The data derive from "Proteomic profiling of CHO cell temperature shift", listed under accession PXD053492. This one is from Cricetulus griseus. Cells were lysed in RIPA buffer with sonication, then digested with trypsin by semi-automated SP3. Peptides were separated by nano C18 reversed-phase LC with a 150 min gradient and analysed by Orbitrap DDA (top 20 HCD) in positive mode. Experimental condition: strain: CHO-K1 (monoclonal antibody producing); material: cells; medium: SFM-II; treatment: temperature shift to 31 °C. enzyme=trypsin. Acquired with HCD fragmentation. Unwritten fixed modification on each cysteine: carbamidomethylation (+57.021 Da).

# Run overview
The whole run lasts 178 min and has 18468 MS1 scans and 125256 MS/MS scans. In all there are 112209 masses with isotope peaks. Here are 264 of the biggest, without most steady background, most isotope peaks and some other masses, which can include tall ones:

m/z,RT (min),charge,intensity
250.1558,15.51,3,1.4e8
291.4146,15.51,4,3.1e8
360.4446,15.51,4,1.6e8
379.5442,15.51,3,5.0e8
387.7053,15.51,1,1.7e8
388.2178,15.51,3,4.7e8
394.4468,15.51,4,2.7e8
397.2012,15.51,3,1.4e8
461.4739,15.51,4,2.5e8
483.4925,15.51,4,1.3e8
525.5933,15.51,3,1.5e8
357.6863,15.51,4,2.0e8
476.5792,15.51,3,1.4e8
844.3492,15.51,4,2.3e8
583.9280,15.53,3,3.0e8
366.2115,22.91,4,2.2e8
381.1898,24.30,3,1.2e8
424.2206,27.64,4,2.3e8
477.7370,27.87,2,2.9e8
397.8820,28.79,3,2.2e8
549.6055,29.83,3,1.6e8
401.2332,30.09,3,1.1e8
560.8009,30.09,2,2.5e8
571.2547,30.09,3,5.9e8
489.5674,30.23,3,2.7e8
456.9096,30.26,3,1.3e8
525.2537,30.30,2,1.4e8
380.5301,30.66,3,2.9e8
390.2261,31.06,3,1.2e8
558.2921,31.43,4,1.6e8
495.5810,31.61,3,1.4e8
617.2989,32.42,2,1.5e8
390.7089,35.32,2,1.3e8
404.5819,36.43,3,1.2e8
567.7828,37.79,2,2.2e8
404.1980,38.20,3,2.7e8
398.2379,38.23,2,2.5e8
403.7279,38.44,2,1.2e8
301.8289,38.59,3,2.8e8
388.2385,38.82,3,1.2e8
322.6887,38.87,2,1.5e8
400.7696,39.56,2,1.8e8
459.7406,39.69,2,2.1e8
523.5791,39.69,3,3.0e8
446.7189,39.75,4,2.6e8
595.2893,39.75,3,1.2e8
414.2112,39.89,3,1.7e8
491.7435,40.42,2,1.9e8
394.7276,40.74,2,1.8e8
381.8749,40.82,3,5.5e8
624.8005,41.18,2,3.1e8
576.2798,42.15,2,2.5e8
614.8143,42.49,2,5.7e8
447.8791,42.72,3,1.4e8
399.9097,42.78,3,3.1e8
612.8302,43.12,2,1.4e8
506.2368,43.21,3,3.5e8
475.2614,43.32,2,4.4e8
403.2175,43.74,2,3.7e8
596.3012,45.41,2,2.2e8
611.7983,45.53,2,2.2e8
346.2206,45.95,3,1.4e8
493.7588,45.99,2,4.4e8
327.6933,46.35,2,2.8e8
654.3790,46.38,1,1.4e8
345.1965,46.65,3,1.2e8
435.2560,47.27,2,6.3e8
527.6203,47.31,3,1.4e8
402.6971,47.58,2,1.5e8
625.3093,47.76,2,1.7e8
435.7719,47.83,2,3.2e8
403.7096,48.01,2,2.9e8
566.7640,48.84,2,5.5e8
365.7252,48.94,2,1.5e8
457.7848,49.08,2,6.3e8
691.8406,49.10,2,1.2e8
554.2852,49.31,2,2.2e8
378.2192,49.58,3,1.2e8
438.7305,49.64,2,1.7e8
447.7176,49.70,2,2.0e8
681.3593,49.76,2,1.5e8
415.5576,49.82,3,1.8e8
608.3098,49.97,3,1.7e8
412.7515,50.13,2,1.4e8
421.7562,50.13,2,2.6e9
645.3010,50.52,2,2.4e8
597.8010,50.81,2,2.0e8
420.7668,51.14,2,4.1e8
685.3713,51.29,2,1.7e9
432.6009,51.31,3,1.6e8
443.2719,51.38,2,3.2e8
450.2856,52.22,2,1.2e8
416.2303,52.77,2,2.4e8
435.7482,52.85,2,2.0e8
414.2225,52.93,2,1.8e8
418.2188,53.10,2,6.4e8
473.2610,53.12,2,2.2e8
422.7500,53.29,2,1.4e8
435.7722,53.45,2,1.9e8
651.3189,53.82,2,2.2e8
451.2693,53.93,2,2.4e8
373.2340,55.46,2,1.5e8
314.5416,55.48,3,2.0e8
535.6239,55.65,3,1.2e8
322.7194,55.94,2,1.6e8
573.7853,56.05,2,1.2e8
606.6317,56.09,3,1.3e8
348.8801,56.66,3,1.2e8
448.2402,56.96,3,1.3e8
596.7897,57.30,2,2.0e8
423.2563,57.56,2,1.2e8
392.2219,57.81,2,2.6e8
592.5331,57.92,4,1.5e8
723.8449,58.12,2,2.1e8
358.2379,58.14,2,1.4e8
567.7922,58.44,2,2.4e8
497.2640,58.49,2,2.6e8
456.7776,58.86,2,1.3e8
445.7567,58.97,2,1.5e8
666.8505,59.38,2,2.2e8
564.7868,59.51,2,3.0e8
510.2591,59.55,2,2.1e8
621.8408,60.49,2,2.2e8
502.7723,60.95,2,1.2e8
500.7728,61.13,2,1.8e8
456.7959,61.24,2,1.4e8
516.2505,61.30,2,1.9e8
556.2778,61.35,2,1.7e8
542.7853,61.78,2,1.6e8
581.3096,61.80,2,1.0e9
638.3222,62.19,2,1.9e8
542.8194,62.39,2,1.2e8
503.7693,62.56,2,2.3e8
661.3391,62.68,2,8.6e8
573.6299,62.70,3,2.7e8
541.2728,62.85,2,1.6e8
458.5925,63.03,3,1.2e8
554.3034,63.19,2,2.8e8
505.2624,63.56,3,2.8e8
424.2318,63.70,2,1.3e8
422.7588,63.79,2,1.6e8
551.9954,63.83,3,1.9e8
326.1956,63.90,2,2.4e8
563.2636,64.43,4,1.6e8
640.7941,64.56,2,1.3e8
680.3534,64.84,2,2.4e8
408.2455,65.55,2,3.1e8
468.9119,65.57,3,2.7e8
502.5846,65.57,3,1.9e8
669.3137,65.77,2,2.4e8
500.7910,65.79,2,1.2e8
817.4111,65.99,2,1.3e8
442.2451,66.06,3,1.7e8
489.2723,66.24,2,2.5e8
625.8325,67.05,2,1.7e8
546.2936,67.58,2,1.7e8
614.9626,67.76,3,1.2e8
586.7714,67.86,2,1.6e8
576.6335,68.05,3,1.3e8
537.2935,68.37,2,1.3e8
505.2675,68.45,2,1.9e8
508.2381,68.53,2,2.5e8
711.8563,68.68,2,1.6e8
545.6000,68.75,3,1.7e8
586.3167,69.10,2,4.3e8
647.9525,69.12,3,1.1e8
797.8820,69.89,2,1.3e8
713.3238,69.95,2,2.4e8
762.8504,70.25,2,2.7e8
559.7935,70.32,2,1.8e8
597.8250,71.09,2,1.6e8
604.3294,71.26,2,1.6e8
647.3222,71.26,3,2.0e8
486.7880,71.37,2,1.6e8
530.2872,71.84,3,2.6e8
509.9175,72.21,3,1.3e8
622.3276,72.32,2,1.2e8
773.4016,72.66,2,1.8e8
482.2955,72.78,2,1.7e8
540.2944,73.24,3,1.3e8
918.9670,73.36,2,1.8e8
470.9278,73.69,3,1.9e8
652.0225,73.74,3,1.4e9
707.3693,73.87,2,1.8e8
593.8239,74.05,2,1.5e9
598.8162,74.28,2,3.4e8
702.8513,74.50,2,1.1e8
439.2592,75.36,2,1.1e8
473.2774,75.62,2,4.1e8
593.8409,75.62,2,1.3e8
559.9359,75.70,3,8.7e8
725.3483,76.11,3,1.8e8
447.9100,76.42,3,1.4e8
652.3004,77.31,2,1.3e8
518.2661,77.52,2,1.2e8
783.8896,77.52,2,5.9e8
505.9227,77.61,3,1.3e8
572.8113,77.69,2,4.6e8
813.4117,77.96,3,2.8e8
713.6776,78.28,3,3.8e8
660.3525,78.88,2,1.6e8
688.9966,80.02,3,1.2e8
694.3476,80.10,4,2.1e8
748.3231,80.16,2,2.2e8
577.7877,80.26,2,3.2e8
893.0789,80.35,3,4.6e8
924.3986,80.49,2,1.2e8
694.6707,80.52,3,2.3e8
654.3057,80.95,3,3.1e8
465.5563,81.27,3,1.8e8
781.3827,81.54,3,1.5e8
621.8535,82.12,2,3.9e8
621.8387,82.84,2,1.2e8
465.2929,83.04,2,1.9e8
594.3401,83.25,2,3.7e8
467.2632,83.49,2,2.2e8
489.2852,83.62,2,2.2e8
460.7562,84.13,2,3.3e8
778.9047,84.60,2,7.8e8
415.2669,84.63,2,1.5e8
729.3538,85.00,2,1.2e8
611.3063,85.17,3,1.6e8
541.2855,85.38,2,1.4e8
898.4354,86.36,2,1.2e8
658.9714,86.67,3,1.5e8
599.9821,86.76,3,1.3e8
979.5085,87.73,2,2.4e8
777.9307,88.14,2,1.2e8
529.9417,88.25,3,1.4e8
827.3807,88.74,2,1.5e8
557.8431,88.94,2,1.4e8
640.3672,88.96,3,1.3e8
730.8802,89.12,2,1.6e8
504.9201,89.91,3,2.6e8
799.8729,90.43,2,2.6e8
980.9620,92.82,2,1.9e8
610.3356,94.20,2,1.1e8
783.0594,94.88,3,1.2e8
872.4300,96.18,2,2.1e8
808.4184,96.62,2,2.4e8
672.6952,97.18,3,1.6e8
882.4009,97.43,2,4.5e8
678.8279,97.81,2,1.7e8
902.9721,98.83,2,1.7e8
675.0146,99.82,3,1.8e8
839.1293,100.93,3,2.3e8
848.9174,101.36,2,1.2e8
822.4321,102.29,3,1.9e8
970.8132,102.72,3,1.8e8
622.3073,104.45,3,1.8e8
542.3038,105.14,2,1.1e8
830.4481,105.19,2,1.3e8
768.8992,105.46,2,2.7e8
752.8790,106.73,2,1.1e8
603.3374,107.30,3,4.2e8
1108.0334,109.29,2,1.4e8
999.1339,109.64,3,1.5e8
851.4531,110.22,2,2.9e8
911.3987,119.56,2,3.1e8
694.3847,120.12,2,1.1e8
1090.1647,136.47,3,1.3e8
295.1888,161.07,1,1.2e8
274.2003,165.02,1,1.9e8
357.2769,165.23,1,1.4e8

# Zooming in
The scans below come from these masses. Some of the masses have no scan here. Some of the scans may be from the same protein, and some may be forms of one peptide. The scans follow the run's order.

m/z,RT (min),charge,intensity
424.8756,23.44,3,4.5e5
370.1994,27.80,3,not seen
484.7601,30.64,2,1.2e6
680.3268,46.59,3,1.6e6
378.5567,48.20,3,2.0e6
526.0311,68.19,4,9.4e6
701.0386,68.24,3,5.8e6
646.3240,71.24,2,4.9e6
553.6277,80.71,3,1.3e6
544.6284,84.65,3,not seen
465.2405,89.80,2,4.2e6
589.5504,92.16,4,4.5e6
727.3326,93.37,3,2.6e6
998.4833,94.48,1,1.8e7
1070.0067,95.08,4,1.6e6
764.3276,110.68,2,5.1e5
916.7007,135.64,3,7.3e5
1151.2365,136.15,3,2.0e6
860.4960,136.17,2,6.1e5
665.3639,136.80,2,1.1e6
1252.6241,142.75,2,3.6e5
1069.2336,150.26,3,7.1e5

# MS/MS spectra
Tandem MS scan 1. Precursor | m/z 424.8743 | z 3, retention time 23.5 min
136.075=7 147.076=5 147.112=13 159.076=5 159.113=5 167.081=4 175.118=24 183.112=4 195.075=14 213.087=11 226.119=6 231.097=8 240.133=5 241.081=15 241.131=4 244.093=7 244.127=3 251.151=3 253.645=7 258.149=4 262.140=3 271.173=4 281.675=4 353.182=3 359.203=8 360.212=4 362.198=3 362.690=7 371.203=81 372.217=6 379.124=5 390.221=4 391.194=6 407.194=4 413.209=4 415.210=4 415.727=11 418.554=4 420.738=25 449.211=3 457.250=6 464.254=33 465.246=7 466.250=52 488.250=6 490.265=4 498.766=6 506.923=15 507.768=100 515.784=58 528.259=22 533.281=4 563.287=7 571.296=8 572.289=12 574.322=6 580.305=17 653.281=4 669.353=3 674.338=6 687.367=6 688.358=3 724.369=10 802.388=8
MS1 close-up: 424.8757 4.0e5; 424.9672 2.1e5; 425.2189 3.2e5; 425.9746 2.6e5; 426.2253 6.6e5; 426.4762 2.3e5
Peaks accounted for:
ion	m/z
y9^2	507.768
y6^2	371.203
y8^2	464.254
y7^2	420.738
y1	175.118
b2-H2O	241.081
y10^2	572.289
y6-NH3	724.369
y3	359.203
a2	231.097
y6-NH3^2	362.690
y10-H2O^2	563.287
y9-H2O^2	498.766
y4	488.250
y6-H2O^2	362.198
ID: EESSVPREPSR, probability 99%

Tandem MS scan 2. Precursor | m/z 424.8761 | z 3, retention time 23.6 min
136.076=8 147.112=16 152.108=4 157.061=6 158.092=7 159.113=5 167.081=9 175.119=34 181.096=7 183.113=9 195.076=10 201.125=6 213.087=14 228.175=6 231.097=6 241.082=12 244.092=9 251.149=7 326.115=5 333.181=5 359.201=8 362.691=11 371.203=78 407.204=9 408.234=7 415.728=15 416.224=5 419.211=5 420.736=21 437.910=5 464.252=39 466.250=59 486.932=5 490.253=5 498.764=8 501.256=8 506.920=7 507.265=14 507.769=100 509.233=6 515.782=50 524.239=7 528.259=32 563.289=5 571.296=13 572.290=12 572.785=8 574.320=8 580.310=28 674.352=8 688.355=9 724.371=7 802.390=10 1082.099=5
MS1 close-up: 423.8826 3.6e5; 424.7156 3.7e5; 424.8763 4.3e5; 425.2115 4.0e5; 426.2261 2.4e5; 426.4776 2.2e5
Same precursor as scan 1 and at about the same time. Shared peaks include scan 1's y1, y3, y6^2, y7^2, y8^2, y9^2 and y10^2.
Peaks accounted for:
ion	m/z
y9^2	507.769
y6^2	371.203
y8^2	464.252
y1	175.119
y7^2	420.736
b2-H2O	241.082
y10^2	572.290
y6-NH3^2	362.691
y3	359.201
y9-H2O^2	498.764
y6-NH3	724.371
y1-NH3	158.092
a2	231.097
y10-H2O^2	563.289
ID: EESSVPREPSR, probability 99%

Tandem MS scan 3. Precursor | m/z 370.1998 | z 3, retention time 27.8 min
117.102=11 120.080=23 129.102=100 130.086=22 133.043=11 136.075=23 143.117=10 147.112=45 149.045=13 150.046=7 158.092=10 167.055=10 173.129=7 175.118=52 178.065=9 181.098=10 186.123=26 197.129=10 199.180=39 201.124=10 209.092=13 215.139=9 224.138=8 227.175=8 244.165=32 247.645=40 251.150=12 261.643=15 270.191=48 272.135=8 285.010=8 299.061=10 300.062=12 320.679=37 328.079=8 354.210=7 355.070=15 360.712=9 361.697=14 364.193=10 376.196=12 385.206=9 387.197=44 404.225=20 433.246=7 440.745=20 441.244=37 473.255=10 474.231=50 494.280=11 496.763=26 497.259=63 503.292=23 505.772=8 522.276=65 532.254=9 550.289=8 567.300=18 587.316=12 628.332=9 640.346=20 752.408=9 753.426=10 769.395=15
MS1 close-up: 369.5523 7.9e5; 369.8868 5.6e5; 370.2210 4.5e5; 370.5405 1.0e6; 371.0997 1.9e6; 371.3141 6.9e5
Peaks accounted for:
ion	m/z
b4	522.276
y1	175.118
y4	474.231
y3	387.197
b4^2	261.643
b6^2	361.697
y5	587.316
a4	494.280
y1-NH3	158.092
parent-H2O^3	364.193
b2	272.135
ID: DRLHISPDR, probability 98%

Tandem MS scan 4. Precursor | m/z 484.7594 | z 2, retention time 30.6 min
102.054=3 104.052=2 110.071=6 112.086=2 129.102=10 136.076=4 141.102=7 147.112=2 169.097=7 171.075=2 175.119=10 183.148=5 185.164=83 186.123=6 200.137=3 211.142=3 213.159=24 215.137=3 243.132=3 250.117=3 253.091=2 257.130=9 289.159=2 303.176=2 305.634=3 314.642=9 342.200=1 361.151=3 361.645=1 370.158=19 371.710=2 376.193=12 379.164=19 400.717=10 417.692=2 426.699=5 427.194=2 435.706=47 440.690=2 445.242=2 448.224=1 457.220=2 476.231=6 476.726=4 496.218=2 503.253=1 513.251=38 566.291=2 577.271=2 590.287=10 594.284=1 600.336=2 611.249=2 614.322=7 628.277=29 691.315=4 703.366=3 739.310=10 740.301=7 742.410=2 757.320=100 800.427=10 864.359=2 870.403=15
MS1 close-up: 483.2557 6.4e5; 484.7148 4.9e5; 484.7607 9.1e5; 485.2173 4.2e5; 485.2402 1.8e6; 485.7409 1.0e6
Peaks accounted for:
ion	m/z
y5	590.287
y7^2	400.717
y7	800.427
y1	175.119
a2	141.102
b2	169.097
y6	703.366
immonium E	102.054
immonium R-NH3	112.086
y2	303.176
y4	503.253
ID: PAPLSAEQR, probability 80%; none of these, probability 20%

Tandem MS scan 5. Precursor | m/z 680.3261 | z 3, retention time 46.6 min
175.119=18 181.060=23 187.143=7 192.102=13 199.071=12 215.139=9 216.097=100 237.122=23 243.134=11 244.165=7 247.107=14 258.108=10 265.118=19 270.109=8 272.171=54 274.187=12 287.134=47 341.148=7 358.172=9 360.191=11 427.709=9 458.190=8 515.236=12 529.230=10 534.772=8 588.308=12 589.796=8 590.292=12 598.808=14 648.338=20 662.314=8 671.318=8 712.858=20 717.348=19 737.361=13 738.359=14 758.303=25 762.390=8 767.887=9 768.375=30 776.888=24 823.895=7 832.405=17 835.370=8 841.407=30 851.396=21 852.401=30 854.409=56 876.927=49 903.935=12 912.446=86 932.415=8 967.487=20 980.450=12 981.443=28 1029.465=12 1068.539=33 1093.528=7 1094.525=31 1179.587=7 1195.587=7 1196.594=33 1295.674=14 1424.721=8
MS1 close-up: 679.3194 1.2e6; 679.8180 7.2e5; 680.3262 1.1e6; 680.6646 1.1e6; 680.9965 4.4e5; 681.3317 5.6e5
Peaks accounted for:
ion	m/z
b2	216.097
y16^2	912.446
y7	854.409
y15^2	876.927
b3	287.134
y10	1196.594
y9	1068.539
y13-NH3^2	768.375
y14^2	841.407
y13^2	776.888
y12^2	712.858
y11^2	648.338
y8	967.487
y6	717.348
y1	175.119
y14-H2O^2	832.405
y11	1295.674
y10^2	598.808
y10-NH3^2	590.292
b2-NH3	199.071
y5	588.308
y16-NH3^2	903.935
int(EQ)	258.108
int(TI)	215.139
b4	358.172
y7^2	427.709
y13-H2O^2	767.887
y10-H2O^2	589.796
b3-NH3	270.109
y12	1424.721
int(AEQE)	458.190
y9^2	534.772
int(TI-CO)	187.143
b4-NH3	341.148
ID: SQAAEQEVQTIHEENVAR, probability 99%

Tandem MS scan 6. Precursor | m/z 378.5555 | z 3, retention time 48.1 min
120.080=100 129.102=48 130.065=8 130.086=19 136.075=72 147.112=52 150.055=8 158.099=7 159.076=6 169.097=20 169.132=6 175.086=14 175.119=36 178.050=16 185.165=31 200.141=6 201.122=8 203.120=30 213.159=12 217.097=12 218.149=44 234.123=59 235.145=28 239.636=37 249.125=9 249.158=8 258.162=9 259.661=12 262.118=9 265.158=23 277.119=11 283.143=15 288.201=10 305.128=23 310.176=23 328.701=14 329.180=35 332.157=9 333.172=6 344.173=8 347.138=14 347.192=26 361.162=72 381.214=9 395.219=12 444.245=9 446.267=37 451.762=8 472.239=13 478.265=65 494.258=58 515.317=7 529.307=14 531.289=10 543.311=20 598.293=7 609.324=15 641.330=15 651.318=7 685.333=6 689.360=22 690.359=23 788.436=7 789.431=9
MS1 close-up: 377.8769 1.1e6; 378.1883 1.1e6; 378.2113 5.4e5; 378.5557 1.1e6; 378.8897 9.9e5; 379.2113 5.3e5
Peaks accounted for:
ion	m/z
immonium Y	136.075
y4	478.265
y1	147.112
y1-H2O	129.102
y4^2	239.636
y2	310.176
b5	543.311
y1-NH3	130.086
b6^2	328.701
int(PAY)	332.157
int(KDSI)	444.245
y3	381.214
a5	515.317
ID: VKDSILPAYK, probability 98%

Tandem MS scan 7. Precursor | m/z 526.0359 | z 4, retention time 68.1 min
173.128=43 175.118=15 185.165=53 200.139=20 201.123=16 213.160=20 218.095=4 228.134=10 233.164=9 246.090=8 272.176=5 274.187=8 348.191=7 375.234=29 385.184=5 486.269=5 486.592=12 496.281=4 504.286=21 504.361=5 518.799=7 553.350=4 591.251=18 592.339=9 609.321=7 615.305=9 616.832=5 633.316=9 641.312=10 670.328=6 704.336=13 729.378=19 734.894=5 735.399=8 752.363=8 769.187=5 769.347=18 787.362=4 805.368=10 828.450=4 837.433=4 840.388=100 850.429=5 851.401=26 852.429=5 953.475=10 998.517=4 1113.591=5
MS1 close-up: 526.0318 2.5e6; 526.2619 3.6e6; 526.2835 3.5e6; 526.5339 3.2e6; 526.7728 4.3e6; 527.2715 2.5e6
Peaks accounted for:
ion	m/z
y3	375.234
a2	200.139
y1	175.118
y7	805.368
b2	228.134
y5-H2O	615.305
y5	633.316
b10^2	592.339
b13^2 iso1	735.399
y2	274.187
b9^2	518.799
y4-H2O	486.269
b13^2	734.894
y7-H2O	787.362
ID: NLKPVKPMQFLGDEETVR, probability 90%

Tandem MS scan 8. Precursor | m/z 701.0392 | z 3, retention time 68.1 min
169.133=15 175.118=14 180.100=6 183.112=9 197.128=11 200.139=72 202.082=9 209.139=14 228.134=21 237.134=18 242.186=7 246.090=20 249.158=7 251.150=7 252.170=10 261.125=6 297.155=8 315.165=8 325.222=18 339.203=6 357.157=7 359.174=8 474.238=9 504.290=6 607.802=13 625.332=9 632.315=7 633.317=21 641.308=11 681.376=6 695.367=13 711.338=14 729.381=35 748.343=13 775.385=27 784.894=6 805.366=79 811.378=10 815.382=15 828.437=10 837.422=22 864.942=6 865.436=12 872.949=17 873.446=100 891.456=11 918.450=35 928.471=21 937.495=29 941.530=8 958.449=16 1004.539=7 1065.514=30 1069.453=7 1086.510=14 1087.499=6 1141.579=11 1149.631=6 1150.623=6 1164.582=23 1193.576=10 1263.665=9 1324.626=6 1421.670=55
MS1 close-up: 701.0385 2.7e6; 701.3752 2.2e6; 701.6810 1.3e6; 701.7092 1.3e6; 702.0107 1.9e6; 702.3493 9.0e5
The same neutral mass as scan 7, in a different charge state and at about the same time. Shared peaks include that scan's b2, y1, y5 and y7.
Peaks accounted for:
ion	m/z
y15^2	873.446
y7	805.366
a2	200.139
y12	1421.670
y8	918.450
y9	1065.514
y16^2	937.495
y13^2	775.385
b2	228.134
y5	633.317
int(KPV)	325.222
int(PV-CO)	169.133
y12^2	711.338
y1	175.118
parent-NH3^3	695.367
y6	748.343
int(PV)	197.128
y10	1193.576
y16^3	625.332
int(LK)	242.186
int(PMQ)	357.157
y11	1324.626
int(PVKPMQ)	681.376
b3-NH3	339.203
ID: NLKPVKPMQFLGDEETVR, probability 99%
Apparently also in the isolation window: MNLASEPQEVLHIGSAHNR, charge 3, m/z 701.68; its peaks: b2 246.090, b3 359.174, y6 641.308, y8 891.456, y9 1004.539

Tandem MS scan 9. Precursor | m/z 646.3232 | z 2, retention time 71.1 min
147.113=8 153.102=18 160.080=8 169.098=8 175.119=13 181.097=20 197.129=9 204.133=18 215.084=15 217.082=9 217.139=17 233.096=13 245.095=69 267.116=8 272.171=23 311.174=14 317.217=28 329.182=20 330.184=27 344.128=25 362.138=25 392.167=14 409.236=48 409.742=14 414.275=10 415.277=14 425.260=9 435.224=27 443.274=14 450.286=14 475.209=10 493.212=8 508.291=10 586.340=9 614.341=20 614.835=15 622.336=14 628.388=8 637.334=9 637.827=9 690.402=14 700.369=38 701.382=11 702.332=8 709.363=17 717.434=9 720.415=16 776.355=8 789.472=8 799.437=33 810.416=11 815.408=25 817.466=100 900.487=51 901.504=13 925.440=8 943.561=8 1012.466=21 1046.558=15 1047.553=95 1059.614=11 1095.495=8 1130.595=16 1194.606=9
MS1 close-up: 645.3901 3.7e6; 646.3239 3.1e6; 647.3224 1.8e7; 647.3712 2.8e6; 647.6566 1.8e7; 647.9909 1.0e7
Peaks accounted for:
ion	m/z
y9	1047.553
b2	245.095
y8	900.487
y6	700.369
y7	799.437
y2	272.171
b2-CH4SO	181.097
y10-CH4SO	1130.595
int(NVP)	311.174
b3	392.167
y1	175.119
b4-H2O	475.209
y5	586.340
y10	1194.606
b4	493.212
ID: PM[+15.9949]FTVNTNVPR, probability 99%
Apparently also in the isolation window: TDLEKDIISDTSGDFRK, charge 3, m/z 647.32; its peaks: y1 147.113, b2 217.082, b6 702.332, y6 709.363, b7 815.408, y8 925.440, y9 1012.466

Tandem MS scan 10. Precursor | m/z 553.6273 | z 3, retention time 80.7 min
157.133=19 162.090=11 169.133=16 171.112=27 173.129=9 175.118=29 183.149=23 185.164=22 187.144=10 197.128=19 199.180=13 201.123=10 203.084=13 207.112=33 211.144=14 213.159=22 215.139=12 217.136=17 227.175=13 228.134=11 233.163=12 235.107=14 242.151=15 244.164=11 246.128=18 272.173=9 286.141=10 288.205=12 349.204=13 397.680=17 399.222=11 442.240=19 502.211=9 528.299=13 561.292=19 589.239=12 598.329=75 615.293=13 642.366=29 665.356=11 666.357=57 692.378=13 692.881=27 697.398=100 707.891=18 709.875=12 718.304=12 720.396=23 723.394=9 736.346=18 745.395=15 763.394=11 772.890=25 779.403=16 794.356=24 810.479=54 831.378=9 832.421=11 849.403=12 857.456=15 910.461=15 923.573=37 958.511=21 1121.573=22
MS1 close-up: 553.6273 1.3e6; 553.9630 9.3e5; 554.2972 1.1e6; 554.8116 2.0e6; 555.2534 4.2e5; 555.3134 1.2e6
Peaks accounted for:
ion	m/z
y7	697.398
y6	598.329
y8	810.479
y9	923.573
a2	207.112
y4	442.240
b2	235.107
y7^2	349.204
b8	849.403
b7-H2O	718.304
int(DGLL)	399.222
y2-NH3	201.123
int(DGL)	286.141
b8-H2O	831.378
ID: FSDTDGLLIVGVHSAK, probability 90%

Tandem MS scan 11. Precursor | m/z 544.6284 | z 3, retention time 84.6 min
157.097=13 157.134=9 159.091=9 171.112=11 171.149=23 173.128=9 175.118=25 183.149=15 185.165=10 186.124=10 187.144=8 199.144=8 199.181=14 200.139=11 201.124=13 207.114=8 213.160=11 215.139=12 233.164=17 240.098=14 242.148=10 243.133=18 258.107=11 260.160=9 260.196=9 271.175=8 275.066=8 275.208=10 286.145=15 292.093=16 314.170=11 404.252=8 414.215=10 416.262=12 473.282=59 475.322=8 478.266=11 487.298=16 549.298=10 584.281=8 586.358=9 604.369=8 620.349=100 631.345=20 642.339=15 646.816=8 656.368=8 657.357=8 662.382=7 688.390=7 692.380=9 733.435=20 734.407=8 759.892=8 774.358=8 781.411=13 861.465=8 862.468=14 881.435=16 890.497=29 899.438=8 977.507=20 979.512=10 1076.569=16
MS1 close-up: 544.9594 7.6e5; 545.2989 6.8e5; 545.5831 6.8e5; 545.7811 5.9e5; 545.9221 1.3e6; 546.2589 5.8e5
Peaks accounted for:
ion	m/z
y5	620.349
y4	473.282
y1	175.118
y11^2	631.345
y6	733.435
y8	977.507
b8-H2O	881.435
y9	1076.569
b2-H2O	240.098
y7	862.468
y3	416.262
b2	258.107
b8	899.438
y2-NH3	271.175
ID: EQIGKVDEIFGQLR, probability 99%

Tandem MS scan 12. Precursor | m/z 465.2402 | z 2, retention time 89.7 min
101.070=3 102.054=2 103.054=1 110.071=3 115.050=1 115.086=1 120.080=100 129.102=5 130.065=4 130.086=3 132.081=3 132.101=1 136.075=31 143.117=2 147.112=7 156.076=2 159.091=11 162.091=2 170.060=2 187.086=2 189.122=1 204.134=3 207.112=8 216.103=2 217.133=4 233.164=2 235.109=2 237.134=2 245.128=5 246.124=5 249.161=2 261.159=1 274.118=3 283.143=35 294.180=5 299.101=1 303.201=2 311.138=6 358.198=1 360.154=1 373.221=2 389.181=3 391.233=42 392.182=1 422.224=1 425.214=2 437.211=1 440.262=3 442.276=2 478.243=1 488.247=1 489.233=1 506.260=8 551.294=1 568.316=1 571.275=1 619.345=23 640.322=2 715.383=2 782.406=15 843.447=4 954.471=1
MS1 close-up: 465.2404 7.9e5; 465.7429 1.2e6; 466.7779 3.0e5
Peaks accounted for:
ion	m/z
immonium F	120.080
y3	391.233
a2	283.143
immonium Y	136.075
y5	619.345
y6	782.406
y4	506.260
y1	147.112
b2	311.138
y1-H2O	129.102
int(PF)	245.128
y2	294.180
int(PF-CO)	217.133
y1-NH3	130.086
y3-H2O	373.221
y4-H2O	488.247
int(DPF)	360.154
int(YID)	392.182
y4-NH3	489.233
ID: FYIDPFK, probability 99%

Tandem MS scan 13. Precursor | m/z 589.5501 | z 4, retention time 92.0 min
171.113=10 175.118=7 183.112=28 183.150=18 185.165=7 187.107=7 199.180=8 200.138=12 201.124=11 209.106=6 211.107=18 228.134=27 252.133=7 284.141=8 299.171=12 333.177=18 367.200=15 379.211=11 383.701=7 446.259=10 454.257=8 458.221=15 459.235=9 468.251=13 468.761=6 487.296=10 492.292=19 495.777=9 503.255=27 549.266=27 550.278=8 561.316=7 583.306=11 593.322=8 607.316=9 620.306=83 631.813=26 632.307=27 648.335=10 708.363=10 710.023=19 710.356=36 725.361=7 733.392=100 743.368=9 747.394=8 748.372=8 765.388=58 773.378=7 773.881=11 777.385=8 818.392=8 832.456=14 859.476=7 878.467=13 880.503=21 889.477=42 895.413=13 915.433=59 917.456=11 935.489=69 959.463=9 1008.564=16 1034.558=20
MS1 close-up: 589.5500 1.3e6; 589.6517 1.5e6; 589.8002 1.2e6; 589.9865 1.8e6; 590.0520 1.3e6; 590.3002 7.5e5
Peaks accounted for:
ion	m/z
y8	915.433
b8-H2O	889.477
y18^3 iso1	710.356
y5	503.255
y6	632.307
b2	228.134
y11^2	631.813
y18^3	710.023
b2-NH3	211.107
y8^2	458.221
y15^2	895.413
a2	200.138
int(PLKDE)	583.306
y13^2 iso1	773.881
y16^2	959.463
y7	818.392
b8^2	454.257
y13^2	773.378
y5^2	252.133
y1	175.118
ID: LNPLKDEPWPLHPWEPGSSR, probability 99%

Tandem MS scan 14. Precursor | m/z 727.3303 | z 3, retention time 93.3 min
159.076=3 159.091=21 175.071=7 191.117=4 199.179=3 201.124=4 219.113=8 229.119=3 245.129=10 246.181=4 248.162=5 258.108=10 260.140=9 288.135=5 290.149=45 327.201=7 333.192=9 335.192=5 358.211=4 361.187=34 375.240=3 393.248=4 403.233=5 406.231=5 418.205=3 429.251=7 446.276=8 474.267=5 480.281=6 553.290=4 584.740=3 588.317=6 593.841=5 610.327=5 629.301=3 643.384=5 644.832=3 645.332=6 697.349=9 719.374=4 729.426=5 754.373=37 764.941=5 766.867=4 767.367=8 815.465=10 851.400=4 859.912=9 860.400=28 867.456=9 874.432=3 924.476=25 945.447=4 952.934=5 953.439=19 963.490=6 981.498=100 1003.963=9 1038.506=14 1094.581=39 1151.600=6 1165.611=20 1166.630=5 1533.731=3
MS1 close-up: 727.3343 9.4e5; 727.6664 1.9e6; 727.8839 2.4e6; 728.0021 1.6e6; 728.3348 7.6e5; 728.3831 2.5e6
Peaks accounted for:
ion	m/z
immonium W	159.091
y9	1038.506
b3-H2O	258.108
y14^2	859.912
b2	175.071
y4	480.281
y10	1151.600
y15^2	952.934
y14-NH3^2	851.400
y3	393.248
y13^2	766.867
y2	246.181
y3-H2O	375.240
y11^2	644.832
ID: SSTWWDEHLSEENVSFVK, probability 90%
Apparently also in the isolation window: AAFALGGLGSGFASTK, charge 2, m/z 727.88; its peaks: y2 248.162, b3 290.149, y3 335.192, b4 361.187, y4 406.231, b7 588.317, y7 697.349, y8 754.373, y9 867.456, y10 924.476, y11 981.498, y12 1094.581

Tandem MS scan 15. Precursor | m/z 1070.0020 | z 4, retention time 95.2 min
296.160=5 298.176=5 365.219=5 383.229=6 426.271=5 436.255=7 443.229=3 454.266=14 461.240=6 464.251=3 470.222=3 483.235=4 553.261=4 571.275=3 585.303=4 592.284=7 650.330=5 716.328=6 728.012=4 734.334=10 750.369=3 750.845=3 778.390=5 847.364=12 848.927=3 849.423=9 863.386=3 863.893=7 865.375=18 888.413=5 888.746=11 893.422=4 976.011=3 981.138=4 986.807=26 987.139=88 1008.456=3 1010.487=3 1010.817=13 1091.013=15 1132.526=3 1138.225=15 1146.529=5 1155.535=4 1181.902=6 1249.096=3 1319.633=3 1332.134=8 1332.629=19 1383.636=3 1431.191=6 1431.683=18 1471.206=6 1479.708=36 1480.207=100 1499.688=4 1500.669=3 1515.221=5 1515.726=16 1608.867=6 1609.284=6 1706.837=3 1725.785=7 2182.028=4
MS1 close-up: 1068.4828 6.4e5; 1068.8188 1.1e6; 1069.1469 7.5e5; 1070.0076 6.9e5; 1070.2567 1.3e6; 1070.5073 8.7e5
Peaks accounted for:
ion	m/z
y26^2	1480.207
y26^3	987.139
y23^2	1332.629
y25^2	1431.683
b8	865.375
y27^2	1515.726
y19^2	1091.013
y31^3	1138.225
int(PVSVA)	454.266
y27^3	1010.817
b8-H2O	847.364
y23^3	888.746
b7	734.334
int(PVTYM)	592.284
y15	1725.785
int(PVSV)	383.229
int(PVTY)	461.240
y32^3	1181.902
y26-H2O^2	1471.206
b7-H2O	716.328
int(PPT)	296.160
int(VAPP)	365.219
int(PVT)	298.176
y6	650.330
y20-H2O^2	1146.529
y13	1499.688
y20^2	1155.535
y8	893.422
b6-H2O	553.261
b6	571.275
y9	1008.456
y15^2	863.386
int(PPTPA)	464.251
y31^2	1706.837
b5	470.222
ID: GSEPVTYMPVSVAPPTPAWQ[+0.9840]PETKPEPAWHDQDETSSVK, probability 75%; GSEPVTYMPVSVAPPTPAWQPETKPEPAWHDQDETSSVK selected as M+1, probability 5%; none of these, probability 20%
The 1 Da shift has two readings: isotope or deamidation.

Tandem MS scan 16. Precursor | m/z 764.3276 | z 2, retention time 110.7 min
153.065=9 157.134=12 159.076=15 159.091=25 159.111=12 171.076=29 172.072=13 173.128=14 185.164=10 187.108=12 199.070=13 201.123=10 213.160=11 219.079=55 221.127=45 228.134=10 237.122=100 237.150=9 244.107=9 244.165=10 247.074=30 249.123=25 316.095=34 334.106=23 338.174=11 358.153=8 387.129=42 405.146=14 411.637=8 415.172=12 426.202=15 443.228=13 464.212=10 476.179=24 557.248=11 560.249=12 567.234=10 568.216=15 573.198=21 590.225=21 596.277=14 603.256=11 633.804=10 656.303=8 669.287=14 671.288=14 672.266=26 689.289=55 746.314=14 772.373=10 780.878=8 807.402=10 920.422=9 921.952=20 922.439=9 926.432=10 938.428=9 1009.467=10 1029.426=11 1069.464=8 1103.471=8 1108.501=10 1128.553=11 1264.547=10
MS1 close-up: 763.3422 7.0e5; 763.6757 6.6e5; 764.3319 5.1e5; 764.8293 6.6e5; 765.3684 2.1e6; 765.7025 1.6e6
Peaks accounted for:
ion	m/z
y2	237.122
b7	689.289
a2	219.079
int(TF-CO)	221.127
b4-H2O	387.129
b3-H2O	316.095
b2	247.074
b7-NH3	672.266
int(TF)	249.123
immonium W	159.091
b5	476.179
b3	334.106
b6-NH3	573.198
b6	590.225
int(SA)	159.076
y6	596.277
b4	405.146
b8	746.314
b7-H2O	671.288
int(NG)	172.072
int(GWNG)	415.172
y3	338.174
b10-NH3	1029.426
y5-H2O	464.212
y13-NH3	1264.547
y9-H2O	920.422
y9	938.428
int(GW)	244.107
int(GWN)	358.153
b11	1103.471
ID: DMSAANVGWNGSTFA, probability 99%

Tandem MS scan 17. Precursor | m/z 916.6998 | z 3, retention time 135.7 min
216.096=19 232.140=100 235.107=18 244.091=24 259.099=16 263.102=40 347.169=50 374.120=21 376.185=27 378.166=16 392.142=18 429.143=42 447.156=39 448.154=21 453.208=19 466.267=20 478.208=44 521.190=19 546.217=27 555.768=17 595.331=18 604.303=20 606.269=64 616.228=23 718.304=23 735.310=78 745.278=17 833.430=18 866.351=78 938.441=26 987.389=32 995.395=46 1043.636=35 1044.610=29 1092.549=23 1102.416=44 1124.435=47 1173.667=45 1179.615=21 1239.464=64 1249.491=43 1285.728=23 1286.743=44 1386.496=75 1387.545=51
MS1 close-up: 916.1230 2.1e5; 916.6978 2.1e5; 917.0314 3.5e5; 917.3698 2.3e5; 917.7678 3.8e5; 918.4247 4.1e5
Peaks accounted for:
ion	m/z
y2	232.140
y6	735.310
y7	866.351
y10	1239.464
y5	606.269
y3	347.169
y9	1124.435
y8	995.395
y4	478.208
b9	1102.416
b10	1249.491
int(DF)	263.102
b8	987.389
int(LDF)	376.185
b2	244.091
b5	616.228
int(DEE)	374.120
a2	216.096
int(FDEE)	521.190
int(DF-CO)	235.107
b6	745.278
ID: DQDEQEELDFLFDEEMEQMDGR, probability 99%

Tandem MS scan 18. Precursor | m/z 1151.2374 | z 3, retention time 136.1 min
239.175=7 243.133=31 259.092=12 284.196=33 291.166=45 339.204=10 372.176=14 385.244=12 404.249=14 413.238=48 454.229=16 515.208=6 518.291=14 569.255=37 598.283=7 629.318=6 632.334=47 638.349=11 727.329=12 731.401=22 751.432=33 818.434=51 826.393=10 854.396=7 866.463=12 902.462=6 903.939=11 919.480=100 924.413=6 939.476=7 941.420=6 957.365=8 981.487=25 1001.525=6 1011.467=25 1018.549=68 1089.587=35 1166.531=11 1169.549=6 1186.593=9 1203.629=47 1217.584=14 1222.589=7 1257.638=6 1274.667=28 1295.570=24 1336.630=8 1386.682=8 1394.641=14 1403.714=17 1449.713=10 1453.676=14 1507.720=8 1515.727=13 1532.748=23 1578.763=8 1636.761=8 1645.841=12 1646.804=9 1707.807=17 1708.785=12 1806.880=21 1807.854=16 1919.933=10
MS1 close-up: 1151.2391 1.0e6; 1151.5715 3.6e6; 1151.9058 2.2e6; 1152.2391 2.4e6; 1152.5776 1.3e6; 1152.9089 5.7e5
Peaks accounted for:
ion	m/z
y9	919.480
y10	1018.549
y8	818.434
b4	413.238
y6	632.334
y12	1203.629
y3	291.166
int(PQIDD)	569.255
y11	1089.587
b7	751.432
b3	284.196
int(LE)	243.133
y13	1274.667
b9	981.487
y15	1532.748
y7	731.401
b17	1806.880
b16	1707.807
y14	1403.714
int(PQID)	454.229
int(LEE)	372.176
y4	404.249
y5	518.291
y15-NH3	1515.727
a4	385.244
y16	1645.841
int(EE)	259.092
b8	866.463
b6	638.349
b14	1449.713
int(PQI)	339.204
y12-NH3	1186.593
b13	1336.630
b15	1578.763
y14-NH3	1386.682
b12	1222.589
int(PGSNLE)	598.283
y13-NH3	1257.638
y10-NH3	1001.525
y9-NH3	902.462
y13-NH3^2	629.318
ID: GLLEPQIDDPGSNLEEVIEEANAVTSVNNLGSK, probability 99%

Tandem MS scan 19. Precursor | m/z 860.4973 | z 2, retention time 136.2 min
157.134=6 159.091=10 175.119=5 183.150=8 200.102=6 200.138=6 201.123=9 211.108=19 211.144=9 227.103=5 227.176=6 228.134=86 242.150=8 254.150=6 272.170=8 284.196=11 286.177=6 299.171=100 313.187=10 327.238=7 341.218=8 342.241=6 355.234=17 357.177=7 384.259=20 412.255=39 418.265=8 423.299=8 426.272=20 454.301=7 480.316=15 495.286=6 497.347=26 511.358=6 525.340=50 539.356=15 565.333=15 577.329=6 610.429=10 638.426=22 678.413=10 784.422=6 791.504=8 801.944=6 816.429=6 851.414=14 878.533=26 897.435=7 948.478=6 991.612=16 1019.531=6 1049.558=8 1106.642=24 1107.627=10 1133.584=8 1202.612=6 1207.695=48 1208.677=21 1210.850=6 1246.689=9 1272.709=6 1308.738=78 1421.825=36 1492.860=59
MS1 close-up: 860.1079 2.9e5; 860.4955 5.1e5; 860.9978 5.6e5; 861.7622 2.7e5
Peaks accounted for:
ion	m/z
b3	299.171
b2	228.134
y12	1308.738
y14	1492.860
y11	1207.695
b4	412.255
y13	1421.825
y8	878.533
y10	1106.642
a4	384.259
b2-NH3	211.108
y9	991.612
y5	565.333
int(QAL)	313.187
y6	678.413
int(IS)	201.123
y4	418.265
y7	791.504
int(QA)	200.102
int(LI)	227.176
int(ALT)	286.177
a2	200.138
ID: VQALTTDISLIFSALK, probability 99%

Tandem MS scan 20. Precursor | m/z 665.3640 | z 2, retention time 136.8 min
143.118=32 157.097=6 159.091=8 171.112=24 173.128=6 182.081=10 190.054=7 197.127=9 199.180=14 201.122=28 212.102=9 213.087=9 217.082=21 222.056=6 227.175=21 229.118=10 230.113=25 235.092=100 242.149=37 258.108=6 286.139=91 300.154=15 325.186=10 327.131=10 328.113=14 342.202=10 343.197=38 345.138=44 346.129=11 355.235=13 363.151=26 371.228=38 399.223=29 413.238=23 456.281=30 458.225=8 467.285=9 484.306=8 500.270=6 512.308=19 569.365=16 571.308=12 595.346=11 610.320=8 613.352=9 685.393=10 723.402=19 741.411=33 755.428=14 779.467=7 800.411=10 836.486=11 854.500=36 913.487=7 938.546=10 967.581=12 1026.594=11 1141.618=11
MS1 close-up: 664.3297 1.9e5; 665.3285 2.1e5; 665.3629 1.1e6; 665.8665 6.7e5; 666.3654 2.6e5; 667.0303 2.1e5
Peaks accounted for:
ion	m/z
y2	235.092
b3	286.139
y3-H2O	345.138
a4	371.228
int(LTQ)	343.197
int(QL)	242.149
b8	854.500
b7	741.411
a2	143.118
int(ILTQ)	456.281
b4	399.223
int(DI-CO)	201.122
y3	363.151
int(TQ)	230.113
b2	171.112
int(ADIL)	413.238
int(IL)	227.175
y2-H2O	217.082
b7-H2O	723.402
b5	512.308
int(ADI)	300.154
int(IL-CO)	199.180
int(QLL)	355.235
y5-H2O	571.308
b9	967.581
b8-H2O	836.486
b6-H2O	595.346
y10-H2O	1141.618
int(DIL)	342.202
y7-H2O	800.411
int(DI)	229.118
int(LTQ-H2O)	325.186
int(TQ-H2O)	212.102
b6	613.352
y4-H2O	458.225
ID: VADILTQLLQTD, probability 99%

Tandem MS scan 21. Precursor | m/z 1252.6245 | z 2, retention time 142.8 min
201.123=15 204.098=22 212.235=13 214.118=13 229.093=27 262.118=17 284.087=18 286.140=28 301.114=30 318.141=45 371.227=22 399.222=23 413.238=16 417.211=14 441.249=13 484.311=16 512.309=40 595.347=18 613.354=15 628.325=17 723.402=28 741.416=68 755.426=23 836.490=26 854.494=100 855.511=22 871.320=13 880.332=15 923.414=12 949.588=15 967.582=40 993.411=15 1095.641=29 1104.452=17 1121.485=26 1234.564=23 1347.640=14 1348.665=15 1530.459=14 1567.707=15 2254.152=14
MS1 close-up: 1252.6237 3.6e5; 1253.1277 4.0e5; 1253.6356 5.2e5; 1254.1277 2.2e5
Compared with scan 20, the neutral mass is about 1174.52 Da heavier. Recurring here: scan 20's b3, b4, b5, b6, b7, b8 and b9.
Peaks accounted for:
ion	m/z
b8	854.494
b7	741.416
y3	318.141
b9	967.582
b5	512.309
y3-NH3	301.114
b10	1095.641
b7-H2O	723.402
b3	286.140
int(NN)	229.093
b8-H2O	836.490
b4	399.222
a4	371.227
y2	204.098
b6-H2O	595.347
int(FN)	262.118
int(ADIL)	413.238
a5	484.311
b6	613.354
y4	417.211
int(VN)	214.118
int(NLVN)	441.249
ID: VADILTQLLQTDDSAEFNLVNNA, probability 99%

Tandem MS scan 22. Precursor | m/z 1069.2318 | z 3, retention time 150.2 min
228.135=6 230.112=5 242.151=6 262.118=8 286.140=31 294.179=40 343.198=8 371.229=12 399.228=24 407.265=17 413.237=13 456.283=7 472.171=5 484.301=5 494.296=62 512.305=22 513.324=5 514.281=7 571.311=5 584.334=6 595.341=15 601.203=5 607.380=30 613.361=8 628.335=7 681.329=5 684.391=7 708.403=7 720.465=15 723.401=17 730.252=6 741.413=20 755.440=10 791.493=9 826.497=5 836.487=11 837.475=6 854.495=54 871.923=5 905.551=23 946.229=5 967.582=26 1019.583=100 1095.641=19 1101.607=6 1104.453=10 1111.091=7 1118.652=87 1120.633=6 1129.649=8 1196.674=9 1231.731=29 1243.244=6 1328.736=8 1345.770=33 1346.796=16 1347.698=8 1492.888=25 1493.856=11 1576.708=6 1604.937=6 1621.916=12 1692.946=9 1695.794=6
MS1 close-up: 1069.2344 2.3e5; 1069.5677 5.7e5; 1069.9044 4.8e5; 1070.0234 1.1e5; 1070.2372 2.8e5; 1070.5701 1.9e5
Against scan 21, the neutral mass is about 701.44 Da heavier. Shared peaks include that scan's b3, b4, b5, b6, b7, b8, b9 and b10. Shifted by that mass: scan 21's y2 to 905.551 (y8 here), y3 to 1019.583 (y9 here), y4 to 1118.652 (y10 here).
Peaks accounted for:
ion	m/z
y9	1019.583
y10	1118.652
y4	494.296
b8	854.495
y2	294.179
y12	1345.770
b3	286.140
y5	607.380
y11	1231.731
b9	967.582
b4	399.228
y8	905.551
b5	512.305
b7	741.413
b10	1095.641
y3	407.265
b7-H2O	723.401
y6	720.465
b6-H2O	595.341
int(ADIL)	413.237
a4	371.229
y14	1621.916
b8-H2O	836.487
y7	791.493
y15	1692.946
b11	1196.674
b6	613.361
int(FN)	262.118
y12-NH3	1328.736
int(LTQ)	343.198
y24^2	1347.698
int(ILTQ)	456.283
b8-NH3	837.475
int(QL)	242.151
int(NL)	228.135
a8	826.497
int(TQ)	230.112
ID: VADILTQLLQTDDSAEFNLVNNALLSIFK, probability 99%

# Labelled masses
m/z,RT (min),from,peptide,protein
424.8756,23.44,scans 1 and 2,EESSVPREPSR,Vesicle transport protein USE1 (A0A061IMH7)
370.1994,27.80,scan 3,DRLHISPDR,Mif
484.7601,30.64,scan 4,PAPLSAEQR (uncertain),"Endod1, if the peptide is right"
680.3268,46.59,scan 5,SQAAEQEVQTIHEENVAR,Rpap1
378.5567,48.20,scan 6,VKDSILPAYK,Mrpl3
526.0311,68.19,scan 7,NLKPVKPMQFLGDEETVR,Pgam1
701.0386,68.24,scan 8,NLKPVKPMQFLGDEETVR,Pgam1
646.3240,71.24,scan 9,PM[+15.9949]FTVNTNVPR,Mif
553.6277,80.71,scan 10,FSDTDGLLIVGVHSAK,Nhlrc2
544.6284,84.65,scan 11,EQIGKVDEIFGQLR,H/ACA ribonucleoprotein complex subunit (A0A8C2LHF9)
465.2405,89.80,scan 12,FYIDPFK,H/ACA ribonucleoprotein complex subunit (A0A8C2LHF9)
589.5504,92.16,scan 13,LNPLKDEPWPLHPWEPGSSR,Mrpl3
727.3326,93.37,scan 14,SSTWWDEHLSEENVSFVK,Mrpl3
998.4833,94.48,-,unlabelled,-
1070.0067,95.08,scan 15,GSEPVTYMPVSVAPPTPAWQ[+0.9840]PETKPEPAWHDQDETSSVK (uncertain),"Larp1, if the peptide is right"
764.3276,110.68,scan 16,DMSAANVGWNGSTFA,Mif
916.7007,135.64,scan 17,DQDEQEELDFLFDEEMEQMDGR,Larp1
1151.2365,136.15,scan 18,GLLEPQIDDPGSNLEEVIEEANAVTSVNNLGSK,Endod1
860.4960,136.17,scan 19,VQALTTDISLIFSALK,Larp1
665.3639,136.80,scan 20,VADILTQLLQTD,Api5
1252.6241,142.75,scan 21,VADILTQLLQTDDSAEFNLVNNA,Api5
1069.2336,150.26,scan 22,VADILTQLLQTDDSAEFNLVNNALLSIFK,Api5

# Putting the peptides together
- Scans 3, 9 and 16: 3 peptides of Macrophage migration inhibitory factor (Mif, G3HY08). These scans cover residues 2-12, 86-94 and 101-115 of its 115 residues.
- Scans 6, 13 and 14: 3 peptides of Large ribosomal subunit protein uL3m (Mrpl3, A0A8C2MBR8). These scans cover residues 45-62, 77-96 and 299-308 of its 348 residues.
- Scans 11 and 12: 2 peptides of H/ACA ribonucleoprotein complex subunit (LOC103159924, A0A8C2LHF9). These scans cover residues 109-122 and 145-151 of its 221 residues.
- Scans 17 and 19: 2 peptides of LOW QUALITY PROTEIN: la-related protein 1 isoform X2 (Larp1, A0A8C2MEK4). These scans cover residues 422-437 and 575-596 of its 1072 residues. Scan 15 may belong here too.
- Scans 20, 21 and 22: 3 peptides of Apoptosis inhibitor 5 (Api5, A0A9J7G9F8). These scans cover residues 98-126 of its 524 residues.